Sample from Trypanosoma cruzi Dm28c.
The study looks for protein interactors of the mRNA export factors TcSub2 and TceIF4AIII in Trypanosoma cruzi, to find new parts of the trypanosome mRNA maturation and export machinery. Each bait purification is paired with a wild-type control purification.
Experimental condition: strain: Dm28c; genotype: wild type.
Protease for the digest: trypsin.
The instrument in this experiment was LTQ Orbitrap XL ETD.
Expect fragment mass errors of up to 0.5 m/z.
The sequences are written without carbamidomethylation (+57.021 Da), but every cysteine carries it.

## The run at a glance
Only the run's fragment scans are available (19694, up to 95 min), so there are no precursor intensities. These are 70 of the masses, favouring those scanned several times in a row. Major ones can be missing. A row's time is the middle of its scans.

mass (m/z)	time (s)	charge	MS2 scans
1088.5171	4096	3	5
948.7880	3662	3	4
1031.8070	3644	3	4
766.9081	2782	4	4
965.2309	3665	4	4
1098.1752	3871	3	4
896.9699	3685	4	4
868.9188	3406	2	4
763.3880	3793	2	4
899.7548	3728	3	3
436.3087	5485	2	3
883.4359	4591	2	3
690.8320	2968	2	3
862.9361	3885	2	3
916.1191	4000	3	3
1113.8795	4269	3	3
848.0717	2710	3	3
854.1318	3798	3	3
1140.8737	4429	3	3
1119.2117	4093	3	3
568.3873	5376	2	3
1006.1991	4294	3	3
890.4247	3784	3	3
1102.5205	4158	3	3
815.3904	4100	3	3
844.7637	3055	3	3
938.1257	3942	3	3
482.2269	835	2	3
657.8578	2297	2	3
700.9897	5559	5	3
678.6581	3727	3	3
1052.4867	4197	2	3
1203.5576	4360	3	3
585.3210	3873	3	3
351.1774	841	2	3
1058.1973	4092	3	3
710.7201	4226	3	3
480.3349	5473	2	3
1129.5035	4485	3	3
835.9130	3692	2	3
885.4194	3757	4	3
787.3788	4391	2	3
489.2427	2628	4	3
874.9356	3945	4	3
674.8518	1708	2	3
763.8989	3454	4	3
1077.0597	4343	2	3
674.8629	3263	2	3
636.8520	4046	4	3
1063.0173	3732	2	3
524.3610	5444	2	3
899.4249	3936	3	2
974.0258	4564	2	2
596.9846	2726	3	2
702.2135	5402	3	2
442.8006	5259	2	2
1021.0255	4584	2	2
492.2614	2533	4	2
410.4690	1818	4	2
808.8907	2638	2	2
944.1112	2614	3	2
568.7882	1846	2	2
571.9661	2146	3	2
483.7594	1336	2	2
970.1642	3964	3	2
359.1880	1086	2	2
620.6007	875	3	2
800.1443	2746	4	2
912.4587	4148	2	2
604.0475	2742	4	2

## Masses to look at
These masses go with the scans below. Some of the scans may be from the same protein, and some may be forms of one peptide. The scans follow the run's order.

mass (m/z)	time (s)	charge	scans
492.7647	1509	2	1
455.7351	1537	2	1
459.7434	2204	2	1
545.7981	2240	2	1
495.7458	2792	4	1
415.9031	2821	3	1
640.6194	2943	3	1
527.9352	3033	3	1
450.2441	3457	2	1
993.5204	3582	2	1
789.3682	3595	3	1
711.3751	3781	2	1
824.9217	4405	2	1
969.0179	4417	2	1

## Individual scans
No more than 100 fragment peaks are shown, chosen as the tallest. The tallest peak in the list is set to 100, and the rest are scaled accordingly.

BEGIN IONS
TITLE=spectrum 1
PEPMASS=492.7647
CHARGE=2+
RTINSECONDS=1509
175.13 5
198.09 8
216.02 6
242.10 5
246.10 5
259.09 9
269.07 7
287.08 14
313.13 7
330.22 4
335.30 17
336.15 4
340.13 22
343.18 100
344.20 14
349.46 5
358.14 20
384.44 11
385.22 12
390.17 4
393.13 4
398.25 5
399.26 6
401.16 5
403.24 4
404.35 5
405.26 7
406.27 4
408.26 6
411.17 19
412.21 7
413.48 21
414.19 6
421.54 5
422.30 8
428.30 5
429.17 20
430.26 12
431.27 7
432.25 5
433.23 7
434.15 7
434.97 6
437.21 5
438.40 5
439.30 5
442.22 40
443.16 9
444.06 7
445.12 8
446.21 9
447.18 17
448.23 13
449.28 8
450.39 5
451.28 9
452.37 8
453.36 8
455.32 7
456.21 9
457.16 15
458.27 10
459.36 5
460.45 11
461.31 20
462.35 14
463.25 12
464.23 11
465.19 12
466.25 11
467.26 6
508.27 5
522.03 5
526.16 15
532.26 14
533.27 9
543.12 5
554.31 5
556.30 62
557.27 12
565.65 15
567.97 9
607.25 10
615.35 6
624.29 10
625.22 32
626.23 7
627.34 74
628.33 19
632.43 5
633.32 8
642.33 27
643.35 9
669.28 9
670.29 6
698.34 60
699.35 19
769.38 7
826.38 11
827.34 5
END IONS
Top hit: ASGAAANVPAR
Conf.: very high, 99%
Ions assigned:
m/z 175.13: y1
m/z 198.09: b3-18
m/z 216.02: b3
m/z 246.10: y2
m/z 259.09: a4
m/z 269.07: b4-18
m/z 287.08: b4
m/z 340.13: b5-18
m/z 343.18: y3
m/z 358.14: b5
m/z 385.22: y8(2+)
m/z 411.17: b6-18
m/z 412.21: b6-18+i
m/z 429.17: b6
m/z 442.22: y4
m/z 443.16: y4+i
m/z 526.16: b7-17
m/z 556.30: y5
m/z 557.27: y5+i
m/z 624.29: b8-18
m/z 625.22: b8-17
m/z 626.23: b8-17+i
m/z 627.34: y6
m/z 628.33: y6+i
m/z 642.33: b8
m/z 643.35: b8+i
m/z 698.34: y7
m/z 699.35: y7+i
m/z 769.38: y8
m/z 826.38: y9
m/z 827.34: y9+i

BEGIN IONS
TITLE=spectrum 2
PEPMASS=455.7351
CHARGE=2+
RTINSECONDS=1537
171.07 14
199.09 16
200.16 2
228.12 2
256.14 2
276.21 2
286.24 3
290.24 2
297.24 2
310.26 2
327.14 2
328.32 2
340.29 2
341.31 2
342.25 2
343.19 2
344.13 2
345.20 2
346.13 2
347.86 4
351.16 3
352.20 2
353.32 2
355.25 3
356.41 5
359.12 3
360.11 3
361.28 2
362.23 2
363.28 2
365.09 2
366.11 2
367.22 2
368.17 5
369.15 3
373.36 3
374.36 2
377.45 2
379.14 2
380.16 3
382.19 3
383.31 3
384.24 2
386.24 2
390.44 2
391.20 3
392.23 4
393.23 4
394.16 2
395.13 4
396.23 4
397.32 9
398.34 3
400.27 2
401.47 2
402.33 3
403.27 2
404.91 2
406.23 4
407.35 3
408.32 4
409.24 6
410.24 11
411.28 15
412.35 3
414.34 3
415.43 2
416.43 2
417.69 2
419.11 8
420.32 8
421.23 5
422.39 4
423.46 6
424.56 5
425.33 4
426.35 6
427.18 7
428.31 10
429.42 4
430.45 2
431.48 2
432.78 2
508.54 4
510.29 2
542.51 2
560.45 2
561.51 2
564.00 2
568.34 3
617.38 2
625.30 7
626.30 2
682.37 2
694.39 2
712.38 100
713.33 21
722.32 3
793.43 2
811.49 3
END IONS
Top hit: VVSGEYTR
Conf.: very high, 98%
Ions assigned:
m/z 171.07: a2
m/z 199.09: b2
m/z 286.24: b3
m/z 397.32: y7-18(2+)
m/z 568.34: y4
m/z 625.30: y5
m/z 626.30: y5+i
m/z 712.38: y6
m/z 713.33: y6+i
m/z 793.43: y7-18
m/z 811.49: y7

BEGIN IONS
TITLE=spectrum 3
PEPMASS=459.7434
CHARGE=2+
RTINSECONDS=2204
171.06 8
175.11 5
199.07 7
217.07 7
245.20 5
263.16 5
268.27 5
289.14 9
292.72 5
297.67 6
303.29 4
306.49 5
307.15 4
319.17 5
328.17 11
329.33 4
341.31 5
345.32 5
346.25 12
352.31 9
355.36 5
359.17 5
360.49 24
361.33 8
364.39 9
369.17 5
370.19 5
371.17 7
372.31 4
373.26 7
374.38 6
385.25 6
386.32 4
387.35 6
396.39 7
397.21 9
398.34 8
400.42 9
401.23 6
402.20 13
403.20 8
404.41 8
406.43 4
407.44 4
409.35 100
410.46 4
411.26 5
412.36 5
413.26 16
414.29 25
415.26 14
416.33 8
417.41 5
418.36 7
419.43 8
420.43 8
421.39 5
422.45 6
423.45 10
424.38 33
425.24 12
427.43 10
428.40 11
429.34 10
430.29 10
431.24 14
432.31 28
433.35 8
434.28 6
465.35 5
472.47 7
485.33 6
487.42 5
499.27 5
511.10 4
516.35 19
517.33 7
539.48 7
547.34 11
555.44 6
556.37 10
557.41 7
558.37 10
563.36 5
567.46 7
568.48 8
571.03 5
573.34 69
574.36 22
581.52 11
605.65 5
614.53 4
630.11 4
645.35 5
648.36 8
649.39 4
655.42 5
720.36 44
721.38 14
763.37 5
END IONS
Top hit: TPFGNINR
Conf.: very high, 99%
Ions assigned:
m/z 175.11: y1
m/z 199.07: b2
m/z 289.14: y2
m/z 328.17: b3-18
m/z 346.25: b3
m/z 402.20: y3
m/z 409.35: y7(2+)
m/z 516.35: y4
m/z 573.34: y5
m/z 574.36: y5+i
m/z 720.36: y6
m/z 721.38: y6+i

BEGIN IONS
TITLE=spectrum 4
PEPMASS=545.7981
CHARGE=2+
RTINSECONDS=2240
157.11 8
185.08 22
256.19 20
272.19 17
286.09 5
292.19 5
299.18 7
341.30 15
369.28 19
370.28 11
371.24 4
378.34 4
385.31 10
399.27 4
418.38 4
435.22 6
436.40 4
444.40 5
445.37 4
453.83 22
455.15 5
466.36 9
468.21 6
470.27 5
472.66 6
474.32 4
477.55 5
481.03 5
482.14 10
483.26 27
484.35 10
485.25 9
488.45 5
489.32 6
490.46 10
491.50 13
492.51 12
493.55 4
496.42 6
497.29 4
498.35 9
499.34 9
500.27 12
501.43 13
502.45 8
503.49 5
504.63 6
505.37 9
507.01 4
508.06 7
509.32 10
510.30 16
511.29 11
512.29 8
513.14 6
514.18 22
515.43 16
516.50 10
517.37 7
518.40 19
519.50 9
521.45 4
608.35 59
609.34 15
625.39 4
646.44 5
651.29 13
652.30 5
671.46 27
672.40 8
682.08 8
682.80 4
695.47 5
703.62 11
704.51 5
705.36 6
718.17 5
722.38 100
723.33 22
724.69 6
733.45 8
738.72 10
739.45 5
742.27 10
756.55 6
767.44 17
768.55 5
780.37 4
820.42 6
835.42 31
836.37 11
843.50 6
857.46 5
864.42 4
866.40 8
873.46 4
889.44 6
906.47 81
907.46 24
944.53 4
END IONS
Top hit: AIAINPNYSK
Conf.: very high, 99%
Ions assigned:
m/z 157.11: a2
m/z 185.08: b2
m/z 256.19: b3
m/z 341.30: a4
m/z 369.28: b4
m/z 453.83: y8(2+)
m/z 466.36: b5-17
m/z 483.26: b5
m/z 484.35: b5+i
m/z 510.30: y9(2+)
m/z 511.29: y4
m/z 608.35: y5
m/z 609.34: y5+i
m/z 705.36: y6-17
m/z 722.38: y6
m/z 723.33: y6+i
m/z 835.42: y7
m/z 836.37: y7+i
m/z 857.46: b8
m/z 889.44: y8-17
m/z 906.47: y8
m/z 907.46: y8+i
m/z 944.53: b9

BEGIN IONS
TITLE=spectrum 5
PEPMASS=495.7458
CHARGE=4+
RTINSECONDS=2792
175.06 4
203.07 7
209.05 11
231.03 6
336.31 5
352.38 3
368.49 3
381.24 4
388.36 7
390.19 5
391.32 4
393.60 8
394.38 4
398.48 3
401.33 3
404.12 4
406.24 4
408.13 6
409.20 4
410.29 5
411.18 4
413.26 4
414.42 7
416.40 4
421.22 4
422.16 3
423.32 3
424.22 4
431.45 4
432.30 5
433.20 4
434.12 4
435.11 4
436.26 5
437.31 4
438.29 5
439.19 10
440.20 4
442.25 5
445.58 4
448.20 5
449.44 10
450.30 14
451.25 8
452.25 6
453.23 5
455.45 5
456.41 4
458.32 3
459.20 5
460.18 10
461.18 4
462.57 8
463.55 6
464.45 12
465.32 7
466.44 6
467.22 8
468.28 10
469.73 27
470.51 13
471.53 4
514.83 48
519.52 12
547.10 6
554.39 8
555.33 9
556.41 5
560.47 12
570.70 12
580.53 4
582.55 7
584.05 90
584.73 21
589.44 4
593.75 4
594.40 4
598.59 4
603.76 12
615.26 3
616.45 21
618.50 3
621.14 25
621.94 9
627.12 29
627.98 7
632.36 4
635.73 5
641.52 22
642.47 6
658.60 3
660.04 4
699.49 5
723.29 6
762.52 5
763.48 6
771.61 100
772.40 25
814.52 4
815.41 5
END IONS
Top hit: TEAHPYDEVYALYRPR
Conf.: very high, 99%
Ions assigned:
m/z 175.06: y1
m/z 231.03: b2
m/z 439.19: b4
m/z 469.73: y7(2+)
m/z 514.83: y12(3+)
m/z 519.52: y8(2+)
m/z 560.47: y13(3+)
m/z 584.05: y9(2+)
m/z 603.76: b10(2+)
m/z 627.12: y15(3+)
m/z 641.52: y10(2+)
m/z 771.61: y12(2+)

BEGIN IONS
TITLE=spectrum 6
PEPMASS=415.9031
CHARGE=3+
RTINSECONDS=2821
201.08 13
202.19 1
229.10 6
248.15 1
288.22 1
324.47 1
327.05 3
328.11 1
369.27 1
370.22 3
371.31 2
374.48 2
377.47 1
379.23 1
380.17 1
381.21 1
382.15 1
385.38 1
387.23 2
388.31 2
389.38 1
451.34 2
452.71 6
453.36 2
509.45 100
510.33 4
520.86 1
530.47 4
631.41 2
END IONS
Top hit: DILRPAEYIR
Conf.: high, 85%
Ions assigned:
m/z 201.08: a2
m/z 229.10: b2
m/z 451.34: y3
m/z 452.71: y7(2+)
m/z 509.45: y8(2+)

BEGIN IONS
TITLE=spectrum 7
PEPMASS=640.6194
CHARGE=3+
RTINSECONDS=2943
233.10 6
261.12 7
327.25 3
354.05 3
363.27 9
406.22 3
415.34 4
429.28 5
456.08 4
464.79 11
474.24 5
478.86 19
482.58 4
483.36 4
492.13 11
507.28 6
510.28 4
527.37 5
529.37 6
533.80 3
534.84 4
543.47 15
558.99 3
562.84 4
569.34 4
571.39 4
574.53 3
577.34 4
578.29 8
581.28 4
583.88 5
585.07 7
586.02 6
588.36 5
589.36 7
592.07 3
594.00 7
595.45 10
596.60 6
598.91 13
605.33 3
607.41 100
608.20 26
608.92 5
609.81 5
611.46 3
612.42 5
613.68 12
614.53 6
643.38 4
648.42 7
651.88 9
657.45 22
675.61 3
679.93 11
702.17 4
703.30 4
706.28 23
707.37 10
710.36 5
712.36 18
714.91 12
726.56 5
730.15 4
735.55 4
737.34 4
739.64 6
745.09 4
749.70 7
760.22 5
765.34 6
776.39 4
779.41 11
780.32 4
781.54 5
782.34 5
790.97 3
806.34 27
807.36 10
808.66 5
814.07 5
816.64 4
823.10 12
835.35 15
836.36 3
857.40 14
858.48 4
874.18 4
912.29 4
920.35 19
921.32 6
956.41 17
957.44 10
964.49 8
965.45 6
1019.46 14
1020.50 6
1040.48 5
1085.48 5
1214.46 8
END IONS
Top hit: DTHPVCFVEEVDESTR
Conf.: very high, 99%
Ions assigned:
m/z 354.05: b3
m/z 363.27: y3
m/z 478.86: b8(2+)
m/z 492.13: y4
m/z 543.47: b9(2+)
m/z 598.91: b10-18(2+)
m/z 607.41: y5 or b10(2+)
m/z 657.45: b11(2+)
m/z 706.28: y6
m/z 707.37: y6+i
m/z 710.36: b6
m/z 714.91: b12(2+)
m/z 779.41: b13(2+)
m/z 823.10: b14(2+)
m/z 835.35: y7
m/z 836.36: y7+i
m/z 857.40: b7
m/z 858.48: b7+i
m/z 956.41: b8
m/z 957.44: b8+i
m/z 964.49: y8
m/z 965.45: y8+i
m/z 1085.48: b9
m/z 1214.46: b10

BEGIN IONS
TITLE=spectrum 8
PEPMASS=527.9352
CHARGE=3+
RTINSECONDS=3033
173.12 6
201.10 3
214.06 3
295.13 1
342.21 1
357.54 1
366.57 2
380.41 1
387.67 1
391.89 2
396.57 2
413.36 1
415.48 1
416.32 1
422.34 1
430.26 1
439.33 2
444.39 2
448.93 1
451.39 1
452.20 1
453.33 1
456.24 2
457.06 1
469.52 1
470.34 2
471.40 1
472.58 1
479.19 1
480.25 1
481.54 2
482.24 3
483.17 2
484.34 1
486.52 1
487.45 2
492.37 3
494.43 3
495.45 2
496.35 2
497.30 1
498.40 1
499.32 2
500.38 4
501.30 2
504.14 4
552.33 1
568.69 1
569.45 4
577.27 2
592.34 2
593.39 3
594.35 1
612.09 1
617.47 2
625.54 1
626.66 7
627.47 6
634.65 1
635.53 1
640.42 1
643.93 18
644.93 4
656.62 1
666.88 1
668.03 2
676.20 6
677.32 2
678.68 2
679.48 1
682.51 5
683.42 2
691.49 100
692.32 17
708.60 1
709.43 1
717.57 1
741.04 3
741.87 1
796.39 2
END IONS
Top hit: unidentified

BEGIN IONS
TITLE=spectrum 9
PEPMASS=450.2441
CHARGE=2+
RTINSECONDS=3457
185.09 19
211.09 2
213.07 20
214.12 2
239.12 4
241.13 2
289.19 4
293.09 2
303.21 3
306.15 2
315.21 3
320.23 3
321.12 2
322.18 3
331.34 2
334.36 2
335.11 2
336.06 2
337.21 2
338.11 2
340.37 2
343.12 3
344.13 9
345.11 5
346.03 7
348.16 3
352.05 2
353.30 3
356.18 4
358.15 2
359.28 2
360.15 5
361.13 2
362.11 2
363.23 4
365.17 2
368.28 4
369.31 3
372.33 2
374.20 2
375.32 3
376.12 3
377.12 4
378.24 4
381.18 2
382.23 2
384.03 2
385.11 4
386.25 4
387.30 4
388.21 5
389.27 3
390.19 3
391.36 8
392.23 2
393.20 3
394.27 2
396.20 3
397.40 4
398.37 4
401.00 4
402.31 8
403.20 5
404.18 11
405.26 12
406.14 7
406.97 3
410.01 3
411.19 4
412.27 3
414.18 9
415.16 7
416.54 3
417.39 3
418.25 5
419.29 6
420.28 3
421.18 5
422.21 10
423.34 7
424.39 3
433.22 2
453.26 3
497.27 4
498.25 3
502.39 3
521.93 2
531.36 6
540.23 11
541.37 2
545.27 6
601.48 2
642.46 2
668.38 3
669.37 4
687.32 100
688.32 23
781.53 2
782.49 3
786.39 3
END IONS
Top hit: LVFSFMR
Conf.: moderate, 70%
Ions assigned:
m/z 185.09: a2
m/z 213.07: b2
m/z 306.15: y2
m/z 344.13: y5(2+)
m/z 360.15: b3
m/z 453.26: y3
m/z 540.23: y4
m/z 541.37: y4+i
m/z 687.32: y5
m/z 688.32: y5+i
m/z 786.39: y6

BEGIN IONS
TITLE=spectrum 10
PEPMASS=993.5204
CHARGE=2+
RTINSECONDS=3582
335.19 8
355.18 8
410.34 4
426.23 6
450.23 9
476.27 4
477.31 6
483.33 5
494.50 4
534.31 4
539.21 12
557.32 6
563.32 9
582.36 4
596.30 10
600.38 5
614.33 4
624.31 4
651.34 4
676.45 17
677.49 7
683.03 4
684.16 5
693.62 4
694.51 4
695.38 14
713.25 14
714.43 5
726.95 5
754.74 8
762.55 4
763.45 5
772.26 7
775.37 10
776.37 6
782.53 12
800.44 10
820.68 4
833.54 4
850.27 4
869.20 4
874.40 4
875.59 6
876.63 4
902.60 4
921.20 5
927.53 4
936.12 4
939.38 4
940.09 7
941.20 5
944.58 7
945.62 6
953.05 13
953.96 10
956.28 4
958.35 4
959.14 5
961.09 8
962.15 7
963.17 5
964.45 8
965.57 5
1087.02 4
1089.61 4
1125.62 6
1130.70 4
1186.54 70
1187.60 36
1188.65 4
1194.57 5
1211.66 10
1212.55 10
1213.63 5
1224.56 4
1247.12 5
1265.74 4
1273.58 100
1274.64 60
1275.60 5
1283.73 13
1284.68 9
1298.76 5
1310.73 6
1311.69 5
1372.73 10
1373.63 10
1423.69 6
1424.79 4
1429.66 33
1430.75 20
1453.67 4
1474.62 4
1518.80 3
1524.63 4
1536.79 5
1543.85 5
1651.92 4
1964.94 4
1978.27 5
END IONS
Top hit: ETAAALGVSPSQVVLLDCR
Conf.: very high, 99%
Ions assigned:
m/z 335.19: y2
m/z 355.18: b4-18
m/z 426.23: b5-18
m/z 450.23: y3
m/z 539.21: b6-18
m/z 557.32: b6
m/z 563.32: y4
m/z 596.30: b7-18
m/z 614.33: b7
m/z 676.45: y5
m/z 677.49: y5+i
m/z 695.38: b8-18
m/z 713.25: b8
m/z 714.43: b8+i
m/z 775.37: y6
m/z 776.37: y6+i
m/z 782.53: b9-18
m/z 800.44: b9
m/z 874.40: y7
m/z 1089.61: y9
m/z 1186.54: y10
m/z 1187.60: y10+i
m/z 1194.57: b13-17
m/z 1211.66: b13
m/z 1273.58: y11
m/z 1274.64: y11+i
m/z 1310.73: b14
m/z 1311.69: b14+i
m/z 1372.73: y12
m/z 1373.63: y12+i
m/z 1423.69: b15
m/z 1424.79: b15+i
m/z 1429.66: y13
m/z 1430.75: y13+i
m/z 1518.80: b16-18
m/z 1536.79: b16
m/z 1651.92: b17

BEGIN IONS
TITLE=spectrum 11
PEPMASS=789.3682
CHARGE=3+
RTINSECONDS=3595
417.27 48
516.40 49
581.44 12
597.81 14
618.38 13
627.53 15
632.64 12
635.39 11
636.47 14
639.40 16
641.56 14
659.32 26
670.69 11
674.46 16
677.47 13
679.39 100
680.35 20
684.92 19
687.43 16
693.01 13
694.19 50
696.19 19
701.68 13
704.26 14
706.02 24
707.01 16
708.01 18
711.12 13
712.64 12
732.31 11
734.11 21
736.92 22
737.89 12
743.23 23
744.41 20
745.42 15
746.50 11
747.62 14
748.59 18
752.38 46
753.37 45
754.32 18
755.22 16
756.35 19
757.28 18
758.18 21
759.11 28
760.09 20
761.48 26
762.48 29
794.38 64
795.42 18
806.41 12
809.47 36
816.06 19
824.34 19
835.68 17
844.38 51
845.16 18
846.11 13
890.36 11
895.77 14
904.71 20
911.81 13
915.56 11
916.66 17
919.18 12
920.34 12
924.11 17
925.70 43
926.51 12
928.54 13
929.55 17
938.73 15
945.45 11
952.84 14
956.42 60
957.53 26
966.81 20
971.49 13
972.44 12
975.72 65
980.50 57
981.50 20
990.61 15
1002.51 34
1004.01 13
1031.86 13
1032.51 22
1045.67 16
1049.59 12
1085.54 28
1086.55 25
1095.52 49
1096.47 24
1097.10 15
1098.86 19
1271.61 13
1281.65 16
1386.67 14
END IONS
Top hit: AVTTHELGFEGEDWDYVLER
Conf.: very high, 99%
Ions assigned:
m/z 417.27: y3
m/z 516.40: y4
m/z 636.47: b12(2+)
m/z 639.40: b6
m/z 641.56: y10(2+)
m/z 679.39: y5
m/z 680.35: y5+i
m/z 694.19: b13(2+)
m/z 706.02: y11(2+)
m/z 752.38: b7
m/z 794.38: y6
m/z 795.42: y6+i
m/z 809.47: b8
m/z 844.38: b15(2+)
m/z 925.70: b16(2+)
m/z 956.42: b9
m/z 957.53: b9+i
m/z 975.72: b17(2+)
m/z 980.50: y7
m/z 981.50: y7+i
m/z 1085.54: b10
m/z 1095.52: y8
m/z 1271.61: b12
m/z 1281.65: y10
m/z 1386.67: b13

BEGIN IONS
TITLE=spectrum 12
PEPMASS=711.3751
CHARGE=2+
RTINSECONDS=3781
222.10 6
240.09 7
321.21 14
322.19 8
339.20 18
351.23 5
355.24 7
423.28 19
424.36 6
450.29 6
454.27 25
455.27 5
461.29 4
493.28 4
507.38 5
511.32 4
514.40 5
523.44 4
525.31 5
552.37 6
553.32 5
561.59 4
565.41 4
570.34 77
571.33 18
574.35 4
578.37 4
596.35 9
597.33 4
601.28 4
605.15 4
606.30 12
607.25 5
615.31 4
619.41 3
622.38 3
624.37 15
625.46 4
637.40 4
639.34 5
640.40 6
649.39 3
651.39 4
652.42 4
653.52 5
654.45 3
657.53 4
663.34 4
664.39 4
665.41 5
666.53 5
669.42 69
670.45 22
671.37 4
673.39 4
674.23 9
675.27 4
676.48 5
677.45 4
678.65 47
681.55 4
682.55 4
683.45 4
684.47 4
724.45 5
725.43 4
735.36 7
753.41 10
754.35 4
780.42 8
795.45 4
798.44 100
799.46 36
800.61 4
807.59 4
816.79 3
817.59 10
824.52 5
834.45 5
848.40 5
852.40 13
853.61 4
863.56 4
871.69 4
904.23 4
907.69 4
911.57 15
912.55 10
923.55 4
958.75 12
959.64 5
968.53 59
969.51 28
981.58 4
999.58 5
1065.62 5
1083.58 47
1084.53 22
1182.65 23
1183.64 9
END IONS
Top hit: (pyro)-QKVDGLEVFTFR
Conf.: very high, 99%
Ions assigned:
m/z 222.10: b2-18
m/z 240.09: b2
m/z 321.21: b3-18
m/z 322.19: y2 or b3-17
m/z 339.20: b3
m/z 423.28: y3
m/z 424.36: y3+i
m/z 454.27: b4
m/z 455.27: b4+i
m/z 493.28: b5-18
m/z 511.32: b5
m/z 552.37: y4-18
m/z 570.34: y4
m/z 571.33: y4+i
m/z 596.35: a6
m/z 606.30: b6-18
m/z 624.37: b6
m/z 625.46: b6+i
m/z 651.39: y5-18
m/z 669.42: y5
m/z 670.45: y5+i
m/z 735.36: b7-18
m/z 753.41: b7
m/z 754.35: b7+i
m/z 780.42: y6-18
m/z 798.44: y6
m/z 799.46: y6+i
m/z 824.52: a8
m/z 834.45: b8-18
m/z 852.40: b8
m/z 911.57: y7
m/z 912.55: y7+i
m/z 968.53: y8
m/z 969.51: y8+i
m/z 981.58: b9-18
m/z 999.58: b9
m/z 1065.62: y9-18
m/z 1083.58: y9
m/z 1084.53: y9+i
m/z 1182.65: y10
m/z 1183.64: y10+i

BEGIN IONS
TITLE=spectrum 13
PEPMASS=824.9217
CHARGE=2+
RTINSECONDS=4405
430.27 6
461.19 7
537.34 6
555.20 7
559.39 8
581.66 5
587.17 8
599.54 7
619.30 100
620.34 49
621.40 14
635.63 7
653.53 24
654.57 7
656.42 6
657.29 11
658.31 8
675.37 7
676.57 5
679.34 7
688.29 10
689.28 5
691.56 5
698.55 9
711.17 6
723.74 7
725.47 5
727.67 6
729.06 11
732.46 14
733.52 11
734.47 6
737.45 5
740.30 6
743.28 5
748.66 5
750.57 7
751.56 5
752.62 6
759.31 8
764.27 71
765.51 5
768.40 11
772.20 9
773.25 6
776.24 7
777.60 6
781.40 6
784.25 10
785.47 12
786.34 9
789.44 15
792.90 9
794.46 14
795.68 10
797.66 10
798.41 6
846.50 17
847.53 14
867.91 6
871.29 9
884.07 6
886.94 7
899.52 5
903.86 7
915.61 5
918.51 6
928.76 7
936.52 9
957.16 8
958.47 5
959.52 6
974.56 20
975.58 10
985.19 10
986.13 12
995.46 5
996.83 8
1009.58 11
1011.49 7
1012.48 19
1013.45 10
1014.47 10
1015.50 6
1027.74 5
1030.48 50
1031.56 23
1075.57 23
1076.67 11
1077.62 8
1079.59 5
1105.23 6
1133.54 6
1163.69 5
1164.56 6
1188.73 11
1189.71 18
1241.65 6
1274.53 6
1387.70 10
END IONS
Top hit: DMDVLTQNLPFLSR
Conf.: very high, 99%
Ions assigned:
m/z 461.19: b4
m/z 619.30: y5
m/z 620.34: y5+i
m/z 657.29: b6-18
m/z 675.37: b6
m/z 732.46: y6
m/z 846.50: y7
m/z 974.56: y8
m/z 975.58: y8+i
m/z 1012.48: b9-18
m/z 1030.48: b9
m/z 1031.56: b9+i
m/z 1075.57: y9
m/z 1076.67: y9+i
m/z 1188.73: y10
m/z 1274.53: b11
m/z 1387.70: b12

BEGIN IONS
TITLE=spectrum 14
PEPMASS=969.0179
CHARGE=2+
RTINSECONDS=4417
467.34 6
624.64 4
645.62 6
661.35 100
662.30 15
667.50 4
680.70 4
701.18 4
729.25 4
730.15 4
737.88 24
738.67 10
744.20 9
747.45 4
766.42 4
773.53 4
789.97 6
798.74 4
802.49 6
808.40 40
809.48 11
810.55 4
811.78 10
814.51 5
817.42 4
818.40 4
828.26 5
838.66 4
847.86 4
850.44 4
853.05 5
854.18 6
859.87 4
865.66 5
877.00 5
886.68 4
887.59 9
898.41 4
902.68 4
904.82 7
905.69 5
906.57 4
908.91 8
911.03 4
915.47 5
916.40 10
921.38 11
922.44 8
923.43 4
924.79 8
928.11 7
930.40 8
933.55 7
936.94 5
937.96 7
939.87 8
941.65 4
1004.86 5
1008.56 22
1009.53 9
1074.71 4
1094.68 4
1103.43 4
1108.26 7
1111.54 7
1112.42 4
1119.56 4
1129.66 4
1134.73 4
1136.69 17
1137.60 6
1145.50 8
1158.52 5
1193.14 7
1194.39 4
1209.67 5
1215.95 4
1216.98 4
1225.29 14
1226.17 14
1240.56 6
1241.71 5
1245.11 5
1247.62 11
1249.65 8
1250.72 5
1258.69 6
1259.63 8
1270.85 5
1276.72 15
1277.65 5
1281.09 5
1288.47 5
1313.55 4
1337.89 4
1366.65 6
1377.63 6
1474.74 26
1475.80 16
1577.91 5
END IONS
Top hit: ITTFPQLQSLFPGFNAR
Conf.: very high, 99%
Ions assigned:
m/z 661.35: y6
m/z 662.30: y6+i
m/z 737.88: y13(2+)
m/z 773.53: a7
m/z 808.40: y7
m/z 809.48: y7+i
m/z 811.78: y14(2+)
m/z 921.38: y8
m/z 922.44: y8+i
m/z 1008.56: y9
m/z 1009.53: y9+i
m/z 1111.54: b10-18
m/z 1112.42: b10-18+i
m/z 1119.56: y10-17
m/z 1129.66: b10
m/z 1136.69: y10
m/z 1137.60: y10+i
m/z 1249.65: y11
m/z 1250.72: y11+i
m/z 1258.69: b11-18
m/z 1259.63: b11-17
m/z 1276.72: b11
m/z 1277.65: b11+i
m/z 1377.63: y12
m/z 1474.74: y13
m/z 1475.80: y13+i
m/z 1577.91: b14

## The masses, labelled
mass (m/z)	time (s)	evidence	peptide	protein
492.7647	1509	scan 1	ASGAAANVPAR	COP-coated vesicle membrane protein (V5BBT5)
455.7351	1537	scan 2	VVSGEYTR	COP-coated vesicle membrane protein (V5BBT5)
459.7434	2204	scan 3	TPFGNINR	Small glutamine-rich tetratricopeptide repeat protein (V5BX66)
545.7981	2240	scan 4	AIAINPNYSK	Small glutamine-rich tetratricopeptide repeat protein (V5BX66)
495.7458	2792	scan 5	TEAHPYDEVYALYRPR	Putative microtubule-associated protein (A0A2V2VEL4)
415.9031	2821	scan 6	DILRPAEYIR	COP-coated vesicle membrane protein (V5BBT5)
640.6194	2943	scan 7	DTHPVCFVEEVDESTR	COP-coated vesicle membrane protein (V5BBT5)
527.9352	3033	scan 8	no label	-
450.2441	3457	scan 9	LVFSFMR (uncertain)	Small glutamine-rich tetratricopeptide repeat protein (V5BX66), if the peptide is right
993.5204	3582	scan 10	ETAAALGVSPSQVVLLDCR	Putative microtubule-associated protein (A0A2V2VEL4)
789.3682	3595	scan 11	AVTTHELGFEGEDWDYVLER	Putative microtubule-associated protein (A0A2V2VEL4)
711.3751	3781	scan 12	(pyro)-QKVDGLEVFTFR	COP-coated vesicle membrane protein (V5BBT5)
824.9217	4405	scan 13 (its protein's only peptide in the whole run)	DMDVLTQNLPFLSR	Vacuolar protein sorting-associated protein 35 (V5BQ61) (rests on one peptide)
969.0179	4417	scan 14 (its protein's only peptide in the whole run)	ITTFPQLQSLFPGFNAR	Uncharacterized protein (V5B695) (rests on one peptide)

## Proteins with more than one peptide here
- Scans 1, 2, 6, 7 and 12: 5 peptides of COP-coated vesicle membrane protein (TCDM_06571, V5BBT5). These scans cover residues 40-74, 153-164 and 172-181 of its 254 residues.
- Scans 3 and 4: 2 peptides of Small glutamine-rich tetratricopeptide repeat protein (TCDM_02157, V5BX66). These scans cover residues 199-208 and 345-352 of its 414 residues. Scan 9 may belong here too.
- Scans 5, 10 and 11: 3 peptides of Putative microtubule-associated protein (C4B63_24g196, A0A2V2VEL4). These scans cover residues 70-88, 248-267 and 718-733 of its 2223 residues.